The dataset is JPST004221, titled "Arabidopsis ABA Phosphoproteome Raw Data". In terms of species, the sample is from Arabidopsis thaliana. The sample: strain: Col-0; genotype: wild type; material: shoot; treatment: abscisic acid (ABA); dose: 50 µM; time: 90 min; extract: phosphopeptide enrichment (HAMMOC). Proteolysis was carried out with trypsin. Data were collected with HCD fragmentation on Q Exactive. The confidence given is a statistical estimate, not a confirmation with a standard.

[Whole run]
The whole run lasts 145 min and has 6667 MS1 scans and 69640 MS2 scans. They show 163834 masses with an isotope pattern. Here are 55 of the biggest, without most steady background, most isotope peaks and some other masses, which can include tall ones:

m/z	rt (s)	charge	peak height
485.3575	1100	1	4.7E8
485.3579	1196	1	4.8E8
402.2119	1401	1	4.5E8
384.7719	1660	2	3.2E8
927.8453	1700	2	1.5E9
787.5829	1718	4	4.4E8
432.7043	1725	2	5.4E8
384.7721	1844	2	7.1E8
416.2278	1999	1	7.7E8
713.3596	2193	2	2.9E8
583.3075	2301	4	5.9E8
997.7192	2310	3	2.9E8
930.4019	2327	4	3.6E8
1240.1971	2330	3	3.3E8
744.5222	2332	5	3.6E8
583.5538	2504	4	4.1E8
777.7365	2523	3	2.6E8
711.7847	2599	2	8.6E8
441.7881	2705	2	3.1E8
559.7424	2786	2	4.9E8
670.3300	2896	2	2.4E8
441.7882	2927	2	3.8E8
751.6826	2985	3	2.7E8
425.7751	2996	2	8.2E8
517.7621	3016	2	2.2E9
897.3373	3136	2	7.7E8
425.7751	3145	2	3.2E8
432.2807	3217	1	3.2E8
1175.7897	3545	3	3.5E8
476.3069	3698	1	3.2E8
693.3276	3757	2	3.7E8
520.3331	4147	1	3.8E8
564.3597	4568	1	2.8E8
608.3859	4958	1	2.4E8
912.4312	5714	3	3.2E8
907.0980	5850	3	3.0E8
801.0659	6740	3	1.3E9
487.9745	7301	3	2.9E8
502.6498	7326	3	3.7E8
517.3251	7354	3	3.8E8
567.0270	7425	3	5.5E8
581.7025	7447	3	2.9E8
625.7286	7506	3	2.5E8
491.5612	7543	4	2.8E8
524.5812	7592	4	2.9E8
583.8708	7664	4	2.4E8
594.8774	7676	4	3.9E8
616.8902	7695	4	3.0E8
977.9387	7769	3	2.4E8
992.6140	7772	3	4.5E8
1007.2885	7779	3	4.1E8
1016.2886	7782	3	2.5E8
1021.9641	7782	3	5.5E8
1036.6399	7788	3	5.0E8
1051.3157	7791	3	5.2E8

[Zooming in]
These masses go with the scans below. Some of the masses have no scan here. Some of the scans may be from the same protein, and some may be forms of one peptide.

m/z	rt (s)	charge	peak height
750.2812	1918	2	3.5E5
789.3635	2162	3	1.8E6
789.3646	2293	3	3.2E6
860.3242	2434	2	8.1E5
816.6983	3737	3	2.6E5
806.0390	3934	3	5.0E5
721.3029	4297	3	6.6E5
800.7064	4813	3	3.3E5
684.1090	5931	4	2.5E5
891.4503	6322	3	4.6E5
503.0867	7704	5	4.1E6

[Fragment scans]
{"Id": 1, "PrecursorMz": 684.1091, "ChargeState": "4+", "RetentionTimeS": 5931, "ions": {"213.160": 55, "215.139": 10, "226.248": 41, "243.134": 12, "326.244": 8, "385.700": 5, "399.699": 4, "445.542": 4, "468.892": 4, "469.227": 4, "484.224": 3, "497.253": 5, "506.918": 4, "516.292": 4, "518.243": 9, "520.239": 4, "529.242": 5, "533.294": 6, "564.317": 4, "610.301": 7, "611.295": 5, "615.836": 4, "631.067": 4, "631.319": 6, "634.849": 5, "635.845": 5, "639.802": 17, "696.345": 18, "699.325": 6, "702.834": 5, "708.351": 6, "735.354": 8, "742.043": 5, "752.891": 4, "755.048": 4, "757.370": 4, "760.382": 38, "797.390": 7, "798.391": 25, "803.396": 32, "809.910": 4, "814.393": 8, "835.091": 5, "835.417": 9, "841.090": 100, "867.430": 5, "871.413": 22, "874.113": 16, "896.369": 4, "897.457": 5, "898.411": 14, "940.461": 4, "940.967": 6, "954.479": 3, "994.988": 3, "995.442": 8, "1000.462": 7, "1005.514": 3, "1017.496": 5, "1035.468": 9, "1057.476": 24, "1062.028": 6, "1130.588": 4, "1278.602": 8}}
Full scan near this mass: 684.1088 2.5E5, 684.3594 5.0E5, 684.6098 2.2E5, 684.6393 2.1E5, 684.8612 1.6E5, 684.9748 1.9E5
Ions assigned: 213.160 (b2+) | 215.139 (int(LE-CO)) | 243.134 (int(LE)) | 326.244 (b3+) | 518.243 (y9++) | 533.294 (y5+) | 611.295 (y11++) | 631.067 (y23++++) | 631.319 (y23++++ iso1) | 639.802 (y12++) | 696.345 (y13++) | 708.351 (y19+++) | 735.354 (y7+) | 752.891 (y14++) | 760.382 (y21+++) | 803.396 (y22+++) | 809.910 (y15++) | 841.090 (y23+++) | 874.113 (y24+++) | 898.411 (y8+) | 940.461 (y17++) | 940.967 (y17++ iso1) | 1035.468 (y9+) | 1062.028 (y19++) | 1278.602 (y12+)
Best candidate: IVLEGVDKFNNLIGSVHYSDGETVK (99%)
From: Ribonuclease TUDOR 1 (TSN1, Q8VZG7)

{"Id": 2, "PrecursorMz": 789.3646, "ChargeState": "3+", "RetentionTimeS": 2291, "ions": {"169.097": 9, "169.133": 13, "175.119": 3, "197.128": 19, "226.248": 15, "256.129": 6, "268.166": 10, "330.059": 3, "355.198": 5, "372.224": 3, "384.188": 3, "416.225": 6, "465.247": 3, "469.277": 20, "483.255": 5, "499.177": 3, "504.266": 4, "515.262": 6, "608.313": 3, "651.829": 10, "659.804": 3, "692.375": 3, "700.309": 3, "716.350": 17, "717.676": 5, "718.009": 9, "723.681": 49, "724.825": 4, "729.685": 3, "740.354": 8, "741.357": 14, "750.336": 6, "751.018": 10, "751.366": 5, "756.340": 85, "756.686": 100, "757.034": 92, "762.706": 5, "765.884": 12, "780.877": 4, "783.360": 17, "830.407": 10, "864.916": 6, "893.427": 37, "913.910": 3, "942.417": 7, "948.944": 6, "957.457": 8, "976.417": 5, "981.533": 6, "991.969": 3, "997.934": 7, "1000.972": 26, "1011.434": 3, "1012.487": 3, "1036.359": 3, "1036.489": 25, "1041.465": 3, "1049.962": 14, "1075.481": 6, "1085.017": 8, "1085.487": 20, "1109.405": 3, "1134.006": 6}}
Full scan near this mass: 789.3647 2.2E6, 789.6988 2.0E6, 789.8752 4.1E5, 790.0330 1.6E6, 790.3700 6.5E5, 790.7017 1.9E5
Ions assigned: 169.133 (a2+) | 175.119 (y1+) | 197.128 (b2+) | 256.129 (int(PAS)) | 268.166 (b3+) | 355.198 (b4+) | 384.188 (int(PASQ)) | 416.225 (y4+) | 465.247 (b5-H2O+) | 483.255 (b5+) | 515.262 (y11++) | 608.313 (y13++) | 651.829 (y14++) | 700.309 (y21+++) | 716.350 (y15++) | 756.340 (y23+++) | 765.884 (y16++) | 783.360 (prec-H2O+++) | 830.407 (y17++) | 864.916 (y18-H3PO4++) | 893.427 (y19-H3PO4++) | 913.910 (y18++) | 942.417 (y19++) | 957.457 (y20-H3PO4++) | 997.934 (y20-NH3++) | 1000.972 (y21-H3PO4++) | 1012.487 (y11-NH3+) | 1036.489 (y22-H3PO4++) | 1049.962 (y21++) | 1085.017 (y23-H3PO4++) | 1085.487 (y22++) | 1134.006 (y23++)
Best candidate: VPASQGS(+79.97)EVESSVGGGSAQRPGSR (99%)
From: Cyclin-T1-5 (CYCT1-5, Q9FKE6)

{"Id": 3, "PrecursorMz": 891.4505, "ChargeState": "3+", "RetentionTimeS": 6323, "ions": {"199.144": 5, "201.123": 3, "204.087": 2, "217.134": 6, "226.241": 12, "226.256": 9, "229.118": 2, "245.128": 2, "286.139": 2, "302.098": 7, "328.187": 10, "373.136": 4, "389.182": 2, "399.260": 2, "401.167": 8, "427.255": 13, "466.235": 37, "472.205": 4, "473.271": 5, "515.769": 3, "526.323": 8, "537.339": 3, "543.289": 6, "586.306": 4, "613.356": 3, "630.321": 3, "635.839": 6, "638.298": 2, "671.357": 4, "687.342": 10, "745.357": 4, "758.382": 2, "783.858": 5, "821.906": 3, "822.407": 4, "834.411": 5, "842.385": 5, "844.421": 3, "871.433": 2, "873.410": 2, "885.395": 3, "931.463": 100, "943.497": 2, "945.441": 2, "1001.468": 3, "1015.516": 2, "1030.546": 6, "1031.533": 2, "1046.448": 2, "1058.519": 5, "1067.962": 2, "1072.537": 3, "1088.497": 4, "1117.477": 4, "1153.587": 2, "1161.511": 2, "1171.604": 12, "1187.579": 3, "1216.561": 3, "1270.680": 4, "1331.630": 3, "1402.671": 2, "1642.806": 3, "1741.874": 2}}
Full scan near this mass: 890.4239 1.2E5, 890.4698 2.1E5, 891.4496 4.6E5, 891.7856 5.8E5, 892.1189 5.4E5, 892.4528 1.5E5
Ions assigned: 199.144 (b2+) | 201.123 (int(VE-CO)) | 217.134 (int(PF-CO)) | 229.118 (int(VE)) | 245.128 (int(PF)) | 286.139 (int(VAD)) | 302.098 (int(ADD)) | 328.187 (b3+) | 373.136 (int(ADDA)) | 389.182 (int(PFGS)) | 399.260 (a4+) | 401.167 (int(VADD)) | 427.255 (b4+) | 466.235 (y9++) | 515.769 (y10++) | 526.323 (b5+) | 543.289 (y5+) | 613.356 (b6+) | 630.321 (y6+) | 687.342 (y7+) | 834.411 (y8+) | 931.463 (y9+) | 945.441 (b9+) | 1058.519 (b10+) | 1153.587 (b11-H2O+) | 1171.604 (b11+) | 1270.680 (b12+) | 1331.630 (y13+) | 1402.671 (y14+) | 1642.806 (b16+) | 1741.874 (b17+)
Best candidate: VVEVVSGDC(+57.02)LIVADDAVPFGSPAAER (99%)
From: Ribonuclease TUDOR 1 (TSN1, Q8VZG7)

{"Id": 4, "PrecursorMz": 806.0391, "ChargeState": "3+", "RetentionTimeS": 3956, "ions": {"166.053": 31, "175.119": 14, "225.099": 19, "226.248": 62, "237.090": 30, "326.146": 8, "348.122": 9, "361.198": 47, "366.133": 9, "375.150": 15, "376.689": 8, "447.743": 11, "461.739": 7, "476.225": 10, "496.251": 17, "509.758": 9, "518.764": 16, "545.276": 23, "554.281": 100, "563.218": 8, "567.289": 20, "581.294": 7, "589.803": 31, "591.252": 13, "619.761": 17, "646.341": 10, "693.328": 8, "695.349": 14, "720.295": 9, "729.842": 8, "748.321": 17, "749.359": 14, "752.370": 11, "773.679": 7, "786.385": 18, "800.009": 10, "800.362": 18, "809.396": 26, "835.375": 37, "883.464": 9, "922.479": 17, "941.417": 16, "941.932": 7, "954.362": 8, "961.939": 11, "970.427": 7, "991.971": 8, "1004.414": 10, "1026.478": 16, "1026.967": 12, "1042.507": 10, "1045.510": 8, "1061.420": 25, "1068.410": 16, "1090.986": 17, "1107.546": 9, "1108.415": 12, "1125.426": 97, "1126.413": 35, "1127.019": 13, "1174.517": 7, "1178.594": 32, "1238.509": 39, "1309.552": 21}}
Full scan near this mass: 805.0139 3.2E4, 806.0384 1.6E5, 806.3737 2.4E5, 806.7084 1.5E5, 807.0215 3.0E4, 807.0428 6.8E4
Ions assigned: 175.119 (y1+) | 225.099 (b2+) | 326.146 (b3+) | 361.198 (y2+) | 376.689 (b8++) | 461.739 (b10++) | 476.225 (y3+) | 496.251 (b5+) | 509.758 (b11-H2O++) | 518.764 (b11++) | 545.276 (b12-H2O++) | 554.281 (b12++) | 563.218 (y9++) | 567.289 (b6+) | 581.294 (b13-NH3++) | 589.803 (b13++) | 591.252 (y4+) | 619.761 (y10++) | 646.341 (b14++) | 695.349 (b7+) | 720.295 (y5+) | 752.370 (b8+) | 800.362 (prec-NH3+++) | 809.396 (b9+) | 922.479 (b10+) | 954.362 (y7+) | 961.939 (b20-H2O++) | 1004.414 (y8-CH4SO+) | 1068.410 (y8+) | 1107.546 (b12+) | 1125.426 (y9+) | 1174.517 (y10-CH4SO+) | 1178.594 (b13+) | 1238.509 (y10+) | 1309.552 (y11+)
Best candidate: SHTVAAQGGINAALGNM(+15.99)SEDDWR (99%)
From: Succinate dehydrogenase [ubiquinone] flavoprotein subunit 1, mitochondrial (SDH1-1, O82663)

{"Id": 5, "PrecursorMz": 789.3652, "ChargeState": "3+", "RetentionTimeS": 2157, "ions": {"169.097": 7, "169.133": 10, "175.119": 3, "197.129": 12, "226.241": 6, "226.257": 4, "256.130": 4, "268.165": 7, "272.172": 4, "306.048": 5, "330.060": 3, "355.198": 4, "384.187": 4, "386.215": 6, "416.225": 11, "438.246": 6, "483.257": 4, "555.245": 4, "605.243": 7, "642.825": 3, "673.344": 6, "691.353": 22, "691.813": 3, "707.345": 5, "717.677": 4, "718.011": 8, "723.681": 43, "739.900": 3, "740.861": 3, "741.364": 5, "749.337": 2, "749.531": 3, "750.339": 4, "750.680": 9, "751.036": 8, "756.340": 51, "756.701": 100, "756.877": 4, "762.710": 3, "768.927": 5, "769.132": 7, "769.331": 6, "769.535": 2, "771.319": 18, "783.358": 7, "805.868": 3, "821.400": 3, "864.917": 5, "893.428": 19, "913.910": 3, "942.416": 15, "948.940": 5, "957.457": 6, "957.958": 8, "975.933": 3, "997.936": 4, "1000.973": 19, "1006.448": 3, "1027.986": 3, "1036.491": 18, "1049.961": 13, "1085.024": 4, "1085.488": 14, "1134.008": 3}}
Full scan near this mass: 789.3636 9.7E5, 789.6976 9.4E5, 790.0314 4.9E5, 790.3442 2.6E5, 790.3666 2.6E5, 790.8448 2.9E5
Same precursor as scan 2, but 2 min earlier. A modification may sit on another residue here, which would move the fragments between the two sites. Recurring here: scan 2's y1+, y4+, y18++, y19++, y21++, y22++, y23++ and y23+++.
Ions assigned: 169.097 (int(PA)) | 169.133 (a2+) | 175.119 (y1+) | 197.129 (b2+) | 256.130 (int(PAS)) | 268.165 (b3+) | 355.198 (b4+) | 384.187 (int(PASQ)) | 386.215 (y7++) | 416.225 (y4+) | 483.257 (b5+) | 555.245 (y11++) | 642.825 (y14-H3PO4++) | 691.813 (y14++) | 707.345 (y15-H3PO4++) | 756.340 (y23+++) | 756.701 (prec-H3PO4+++) | 756.877 (y16-H3PO4++) | 783.358 (prec-H2O+++) | 805.868 (y16++) | 821.400 (y17-H3PO4++) | 864.917 (y18-H3PO4++) | 893.428 (y19-H3PO4++) | 913.910 (y18++) | 942.416 (y19++) | 957.457 (y20-H3PO4++) | 957.958 (y20-H3PO4++ iso1) | 975.933 (b20++) | 997.936 (y20-NH3++) | 1000.973 (y21-H3PO4++) | 1006.448 (y20++) | 1036.491 (y22-H3PO4++) | 1049.961 (y21++) | 1085.024 (y23-H3PO4++) | 1085.488 (y22++) | 1134.008 (y23++)
Best candidate: VPASQGSEVESSVGGGS(+79.97)AQRPGSR (75%); or VPASQGSEVES(+79.97)SVGGGSAQRPGSR (10%); or VPASQGSEVESS(+79.97)VGGGSAQRPGSR (10%)
From: Cyclin-T1-5 (CYCT1-5, Q9FKE6)

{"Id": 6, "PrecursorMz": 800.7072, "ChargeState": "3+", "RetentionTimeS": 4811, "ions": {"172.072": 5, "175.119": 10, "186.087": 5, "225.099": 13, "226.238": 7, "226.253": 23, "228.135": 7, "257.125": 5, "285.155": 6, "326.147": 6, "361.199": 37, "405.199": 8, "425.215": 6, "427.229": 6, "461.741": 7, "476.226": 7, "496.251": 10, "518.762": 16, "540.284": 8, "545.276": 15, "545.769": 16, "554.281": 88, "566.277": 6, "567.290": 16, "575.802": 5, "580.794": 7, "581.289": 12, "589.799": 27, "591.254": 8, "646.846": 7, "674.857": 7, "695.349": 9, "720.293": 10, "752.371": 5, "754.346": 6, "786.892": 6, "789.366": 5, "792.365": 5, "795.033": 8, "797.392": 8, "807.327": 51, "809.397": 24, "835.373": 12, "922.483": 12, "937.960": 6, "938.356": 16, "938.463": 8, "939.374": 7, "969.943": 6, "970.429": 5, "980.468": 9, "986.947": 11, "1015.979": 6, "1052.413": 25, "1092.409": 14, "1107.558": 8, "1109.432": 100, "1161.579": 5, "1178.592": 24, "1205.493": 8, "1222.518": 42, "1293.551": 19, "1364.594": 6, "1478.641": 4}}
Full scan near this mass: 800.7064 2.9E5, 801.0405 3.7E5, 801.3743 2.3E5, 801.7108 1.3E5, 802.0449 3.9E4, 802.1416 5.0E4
Against scan 4, the neutral mass is about 16.00 Da lighter. Shared peaks include scan 4's b12++, b13+, b13++, y1+, y2+, y3+, y4+ and y5+. Moved by the same mass: scan 4's y8+ to 1052.413, y9+ to 1109.432, y10+ to 1222.518, y11+ to 1293.551.
Ions assigned: 172.072 (int(GN)) | 175.119 (y1+) | 186.087 (int(QG)) | 225.099 (b2+) | 228.135 (int(IN)) | 257.125 (int(AQG)) | 285.155 (int(GIN)) | 326.147 (b3+) | 361.199 (y2+) | 405.199 (b9++) | 425.215 (b4+) | 461.741 (b10++) | 476.226 (y3+) | 496.251 (b5+) | 518.762 (b11++) | 545.276 (b12-H2O++) | 545.769 (b12-NH3++) | 554.281 (b12++) | 567.290 (b6+) | 580.794 (b13-H2O++) | 581.289 (b13-NH3++) | 589.799 (b13++) | 591.254 (y4+) | 674.857 (b15++) | 695.349 (b7+) | 720.293 (y5+) | 752.371 (b8+) | 792.365 (b9-NH3+) | 795.033 (prec-NH3+++) | 797.392 (b17++) | 807.327 (y6+) | 809.397 (b9+) | 922.483 (b10+) | 1052.413 (y8+) | 1092.409 (y9-NH3+) | 1107.558 (b12+) | 1109.432 (y9+) | 1178.592 (b13+) | 1205.493 (y10-NH3+) | 1222.518 (y10+) | 1293.551 (y11+) | 1364.594 (y12+) | 1478.641 (y13+)
Best candidate: SHTVAAQGGINAALGNMSEDDWR (99%)
From: Succinate dehydrogenase [ubiquinone] flavoprotein subunit 1, mitochondrial (SDH1-1, O82663)

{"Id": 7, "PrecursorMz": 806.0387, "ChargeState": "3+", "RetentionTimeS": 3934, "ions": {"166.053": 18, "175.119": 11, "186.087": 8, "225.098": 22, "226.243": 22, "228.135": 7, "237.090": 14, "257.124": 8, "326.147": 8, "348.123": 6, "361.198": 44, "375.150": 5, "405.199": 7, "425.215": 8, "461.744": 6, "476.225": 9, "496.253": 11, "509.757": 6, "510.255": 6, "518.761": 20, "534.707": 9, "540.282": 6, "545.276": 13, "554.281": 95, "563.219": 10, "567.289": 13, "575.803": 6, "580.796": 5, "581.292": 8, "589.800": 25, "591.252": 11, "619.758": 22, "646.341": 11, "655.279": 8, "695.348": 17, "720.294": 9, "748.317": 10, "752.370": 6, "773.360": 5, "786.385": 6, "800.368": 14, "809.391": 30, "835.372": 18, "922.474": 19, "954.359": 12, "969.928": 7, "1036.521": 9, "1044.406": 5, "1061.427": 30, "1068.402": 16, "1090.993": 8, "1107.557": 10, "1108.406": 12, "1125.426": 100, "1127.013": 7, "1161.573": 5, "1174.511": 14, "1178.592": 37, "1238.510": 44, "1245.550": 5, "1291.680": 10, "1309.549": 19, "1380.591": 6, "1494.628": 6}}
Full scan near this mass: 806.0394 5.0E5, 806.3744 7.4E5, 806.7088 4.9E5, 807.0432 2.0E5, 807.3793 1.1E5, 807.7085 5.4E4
The same precursor as scan 4 and at about the same time. Shared peaks include that scan's y5+, y7+, y8+, y9+, y9++, y10+, y10++ and y11+.
Ions assigned: 175.119 (y1+) | 186.087 (int(QG)) | 225.098 (b2+) | 228.135 (int(IN)) | 257.124 (int(AQG)) | 326.147 (b3+) | 361.198 (y2+) | 405.199 (b9++) | 425.215 (b4+) | 461.744 (b10++) | 476.225 (y3+) | 496.253 (b5+) | 509.757 (b11-H2O++) | 510.255 (b11-NH3++) | 518.761 (b11++) | 534.707 (y8++) | 545.276 (b12-H2O++) | 554.281 (b12++) | 563.219 (y9++) | 567.289 (b6+) | 580.796 (b13-H2O++) | 581.292 (b13-NH3++) | 589.800 (b13++) | 591.252 (y4+) | 619.758 (y10++) | 646.341 (b14++) | 655.279 (y11++) | 695.348 (b7+) | 720.294 (y5+) | 752.370 (b8+) | 800.368 (prec-NH3+++) | 809.391 (b9+) | 922.474 (b10+) | 954.359 (y7+) | 1036.521 (b11+) | 1061.427 (y9-CH4SO+) | 1068.402 (y8+) | 1107.557 (b12+) | 1108.406 (y9-NH3+) | 1125.426 (y9+) | 1161.573 (b13-NH3+) | 1174.511 (y10-CH4SO+) | 1178.592 (b13+) | 1238.510 (y10+) | 1245.550 (y11-CH4SO+) | 1291.680 (b14+) | 1309.549 (y11+) | 1380.591 (y12+) | 1494.628 (y13+)
Best candidate: SHTVAAQGGINAALGNM(+15.99)SEDDWR (99%)
From: Succinate dehydrogenase [ubiquinone] flavoprotein subunit 1, mitochondrial (SDH1-1, O82663)

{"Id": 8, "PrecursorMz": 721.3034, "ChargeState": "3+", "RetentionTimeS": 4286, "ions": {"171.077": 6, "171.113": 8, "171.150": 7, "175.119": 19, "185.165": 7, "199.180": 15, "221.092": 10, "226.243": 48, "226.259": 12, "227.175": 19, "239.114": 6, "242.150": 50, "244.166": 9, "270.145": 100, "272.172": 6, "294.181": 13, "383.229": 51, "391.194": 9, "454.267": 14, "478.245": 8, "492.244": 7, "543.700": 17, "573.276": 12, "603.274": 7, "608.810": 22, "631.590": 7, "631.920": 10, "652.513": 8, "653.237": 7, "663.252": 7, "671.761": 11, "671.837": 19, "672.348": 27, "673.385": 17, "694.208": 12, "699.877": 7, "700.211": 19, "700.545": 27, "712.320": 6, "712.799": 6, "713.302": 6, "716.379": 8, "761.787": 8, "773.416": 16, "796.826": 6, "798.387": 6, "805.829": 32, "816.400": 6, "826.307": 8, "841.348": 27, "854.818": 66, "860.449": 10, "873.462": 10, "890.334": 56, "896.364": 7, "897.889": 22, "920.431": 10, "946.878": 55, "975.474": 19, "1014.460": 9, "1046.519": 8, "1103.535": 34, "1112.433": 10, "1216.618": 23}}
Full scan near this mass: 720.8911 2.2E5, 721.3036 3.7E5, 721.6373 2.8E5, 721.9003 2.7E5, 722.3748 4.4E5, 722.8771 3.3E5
Ions assigned: 171.077 (b2+) | 175.119 (y1+) | 242.150 (a3+) | 270.145 (b3+) | 383.229 (b4+) | 454.267 (b5+) | 573.276 (y5+) | 631.590 (y17+++) | 631.920 (y17+++ iso1) | 672.348 (y6+) | 712.799 (y13-H3PO4++) | 713.302 (y13-H3PO4++ iso1) | 761.787 (y13++) | 798.387 (y8-H3PO4+) | 805.829 (y15-H3PO4++) | 826.307 (y14++) | 841.348 (y16-H3PO4++) | 854.818 (y15++) | 890.334 (y16++) | 896.364 (y8+) | 897.889 (y17-H3PO4++) | 946.878 (y17++) | 1014.460 (y10-H3PO4+) | 1112.433 (y10+)
Best candidate: (+42.01)-AGVLAGEC(+57.02)SYSES(+79.97)GVSSHSR (80%); or (+42.01)-AGVLAGEC(+57.02)SYS(+79.97)ESGVSSHSR (10%)
From: Cyclin-T1-5 (CYCT1-5, Q9FKE6)

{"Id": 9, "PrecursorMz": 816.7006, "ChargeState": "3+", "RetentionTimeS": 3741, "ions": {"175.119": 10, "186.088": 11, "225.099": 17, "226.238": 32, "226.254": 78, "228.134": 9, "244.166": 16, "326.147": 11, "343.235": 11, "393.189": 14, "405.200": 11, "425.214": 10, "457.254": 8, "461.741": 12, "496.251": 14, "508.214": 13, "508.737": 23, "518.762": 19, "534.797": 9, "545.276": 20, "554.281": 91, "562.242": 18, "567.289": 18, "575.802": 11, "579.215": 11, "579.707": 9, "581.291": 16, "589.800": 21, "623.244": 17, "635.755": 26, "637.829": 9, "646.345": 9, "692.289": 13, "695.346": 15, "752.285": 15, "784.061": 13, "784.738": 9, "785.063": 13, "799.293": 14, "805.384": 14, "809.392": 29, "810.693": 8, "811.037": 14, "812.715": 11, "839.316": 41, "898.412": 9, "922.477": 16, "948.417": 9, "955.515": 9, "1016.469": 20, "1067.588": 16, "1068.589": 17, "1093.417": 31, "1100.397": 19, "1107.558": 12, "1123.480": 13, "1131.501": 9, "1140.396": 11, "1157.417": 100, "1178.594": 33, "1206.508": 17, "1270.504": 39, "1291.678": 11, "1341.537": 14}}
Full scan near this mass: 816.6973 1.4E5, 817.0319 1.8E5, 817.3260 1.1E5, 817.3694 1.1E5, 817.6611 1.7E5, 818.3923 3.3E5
Against scan 4, this peptide measures about 31.98 Da heavier. Shared peaks include that scan's b10++, b11++, b12+, b12++, b13+, b13++, b14++ and y1+. Shifted by that mass: scan 4's y2+ to 393.189, y3+ to 508.214, y4+ to 623.244, y5+ to 752.285, y8+ to 1100.397.
Ions assigned: 175.119 (y1+) | 186.088 (int(QG)) | 225.099 (b2+) | 228.134 (int(IN)) | 326.147 (b3+) | 393.189 (y2+) | 405.200 (b9++) | 425.214 (b4+) | 461.741 (b10++) | 496.251 (b5+) | 508.214 (y3+) | 518.762 (b11++) | 545.276 (b12-H2O++) | 554.281 (b12++) | 567.289 (b6+) | 579.215 (y9++) | 581.291 (b13-NH3++) | 589.800 (b13++) | 623.244 (y4+) | 635.755 (y10++) | 637.829 (b14-NH3++) | 646.345 (b14++) | 695.346 (b7+) | 752.285 (y5+) | 809.392 (b9+) | 810.693 (prec-H2O+++) | 839.316 (y6+) | 922.477 (b10+) | 1093.417 (y9-CH4SO+) | 1100.397 (y8+) | 1107.558 (b12+) | 1140.396 (y9-NH3+) | 1157.417 (y9+) | 1178.594 (b13+) | 1206.508 (y10-CH4SO+) | 1270.504 (y10+) | 1291.678 (b14+) | 1341.537 (y11+)
Best candidate: SHTVAAQGGINAALGNM(+15.99)SEDDW(+31.99)R (90%)
From: Succinate dehydrogenase [ubiquinone] flavoprotein subunit 1, mitochondrial (SDH1-1, O82663)

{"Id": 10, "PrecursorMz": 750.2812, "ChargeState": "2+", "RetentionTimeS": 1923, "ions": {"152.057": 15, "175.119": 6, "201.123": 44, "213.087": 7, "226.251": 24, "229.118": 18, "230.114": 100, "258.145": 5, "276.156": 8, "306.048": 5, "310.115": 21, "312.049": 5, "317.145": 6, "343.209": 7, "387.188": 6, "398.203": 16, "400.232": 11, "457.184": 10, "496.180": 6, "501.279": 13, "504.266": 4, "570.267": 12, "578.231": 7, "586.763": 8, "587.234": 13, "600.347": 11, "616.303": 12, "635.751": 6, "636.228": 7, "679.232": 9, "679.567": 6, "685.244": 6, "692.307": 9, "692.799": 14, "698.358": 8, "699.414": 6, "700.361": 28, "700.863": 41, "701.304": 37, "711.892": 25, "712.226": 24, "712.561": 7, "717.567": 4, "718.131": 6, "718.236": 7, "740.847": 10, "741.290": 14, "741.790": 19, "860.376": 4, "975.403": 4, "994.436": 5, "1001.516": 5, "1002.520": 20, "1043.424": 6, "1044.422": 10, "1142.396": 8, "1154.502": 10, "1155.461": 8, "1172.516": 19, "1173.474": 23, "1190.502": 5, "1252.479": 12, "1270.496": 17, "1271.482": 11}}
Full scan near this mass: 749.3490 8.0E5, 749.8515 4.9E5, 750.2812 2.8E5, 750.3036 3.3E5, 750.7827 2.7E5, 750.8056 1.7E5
Ions assigned: 175.119 (y1+) | 201.123 (a2+) | 229.118 (b2+) | 343.209 (y3+) | 400.232 (y4+) | 501.279 (y5+) | 587.234 (y11-H3PO4++) | 616.303 (y6+) | 636.228 (y11++) | 860.376 (y8+) | 975.403 (y9+) | 1044.422 (y10-H3PO4+) | 1142.396 (y10+) | 1173.474 (y11-H3PO4+)
Best candidate: DIES(+79.97)DDEDTGPAR (99%)
From: Ribonuclease TUDOR 1 (TSN1, Q8VZG7)

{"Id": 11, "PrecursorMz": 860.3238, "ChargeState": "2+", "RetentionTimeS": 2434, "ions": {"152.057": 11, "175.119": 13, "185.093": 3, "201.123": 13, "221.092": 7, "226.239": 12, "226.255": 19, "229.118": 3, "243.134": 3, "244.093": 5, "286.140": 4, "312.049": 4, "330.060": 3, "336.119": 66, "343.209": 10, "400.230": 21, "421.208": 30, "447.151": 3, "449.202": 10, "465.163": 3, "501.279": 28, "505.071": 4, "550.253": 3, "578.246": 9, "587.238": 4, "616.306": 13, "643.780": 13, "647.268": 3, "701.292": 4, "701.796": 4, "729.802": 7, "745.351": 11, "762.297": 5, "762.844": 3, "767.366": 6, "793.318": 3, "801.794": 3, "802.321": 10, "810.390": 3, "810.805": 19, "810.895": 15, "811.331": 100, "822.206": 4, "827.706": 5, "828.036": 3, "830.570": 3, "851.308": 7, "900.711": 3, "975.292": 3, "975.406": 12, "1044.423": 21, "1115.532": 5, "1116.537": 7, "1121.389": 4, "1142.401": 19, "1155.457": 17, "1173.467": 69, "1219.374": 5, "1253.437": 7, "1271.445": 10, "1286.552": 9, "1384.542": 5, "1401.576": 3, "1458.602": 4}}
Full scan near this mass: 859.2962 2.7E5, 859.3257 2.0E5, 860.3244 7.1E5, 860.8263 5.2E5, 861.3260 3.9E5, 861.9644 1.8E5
Compared with scan 10, this peptide measures about 220.09 Da heavier. Shared peaks include that scan's y1+, y3+, y4+, y5+, y6+, y9+ and y10+. Shifted by that mass: scan 10's b2+ to 449.202 (b4+ here).
Ions assigned: 175.119 (y1+) | 201.123 (int(DI-CO)) | 221.092 (b2+) | 229.118 (int(DI)) | 243.134 (int(IE)) | 286.140 (int(GDI)) | 336.119 (b3+) | 343.209 (y3+) | 400.230 (y4+) | 421.208 (a4+) | 449.202 (b4+) | 501.279 (y5+) | 550.253 (a5+) | 578.246 (b5+) | 587.238 (y11-H3PO4++) | 616.306 (y6+) | 643.780 (y12-H3PO4++) | 647.268 (b6-H3PO4+) | 701.292 (y13-H3PO4++) | 701.796 (y13-H3PO4++ iso1) | 729.802 (y14-H3PO4++) | 745.351 (y7+) | 762.297 (b7-H3PO4+) | 811.331 (prec-H3PO4++) | 975.292 (b8+) | 975.406 (y9+) | 1044.423 (y10-H3PO4+) | 1121.389 (b10-H3PO4+) | 1142.401 (y10+) | 1173.467 (y11-H3PO4+) | 1219.374 (b10+) | 1253.437 (y11-H2O+) | 1271.445 (y11+) | 1286.552 (y12-H3PO4+) | 1401.576 (y13-H3PO4+) | 1458.602 (y14-H3PO4+)
Best candidate: YGDIES(+79.97)DDEDTGPAR (99%)
From: Ribonuclease TUDOR 1 (TSN1, Q8VZG7)

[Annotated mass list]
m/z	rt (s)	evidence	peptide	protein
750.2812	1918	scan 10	DIES(+79.97)DDEDTGPAR	TSN1
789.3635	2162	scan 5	VPASQGSEVESSVGGGS(+79.97)AQRPGSR (site uncertain)	CYCT1-5
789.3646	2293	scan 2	VPASQGS(+79.97)EVESSVGGGSAQRPGSR	CYCT1-5
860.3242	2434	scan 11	YGDIES(+79.97)DDEDTGPAR	TSN1
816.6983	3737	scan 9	SHTVAAQGGINAALGNM(+15.99)SEDDW(+31.99)R	SDH1-1
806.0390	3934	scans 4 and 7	SHTVAAQGGINAALGNM(+15.99)SEDDWR	SDH1-1
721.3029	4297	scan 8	(+42.01)-AGVLAGEC(+57.02)SYSES(+79.97)GVSSHSR (site uncertain)	CYCT1-5
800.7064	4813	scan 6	SHTVAAQGGINAALGNMSEDDWR	SDH1-1
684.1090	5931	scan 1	IVLEGVDKFNNLIGSVHYSDGETVK	TSN1
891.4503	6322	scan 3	VVEVVSGDC(+57.02)LIVADDAVPFGSPAAER	TSN1
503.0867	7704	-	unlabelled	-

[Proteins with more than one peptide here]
- Scans 1, 3, 10 and 11: 4 peptides of Ribonuclease TUDOR 1 (TSN1, Q8VZG7). These scans cover residues 293-317, 384-409 and 970-984 of its 991 residues.
- Scans 2, 5 and 8: 2 peptides of Cyclin-T1-5 (CYCT1-5, Q9FKE6). These scans cover residues 2-21 and 272-295 of its 579 residues.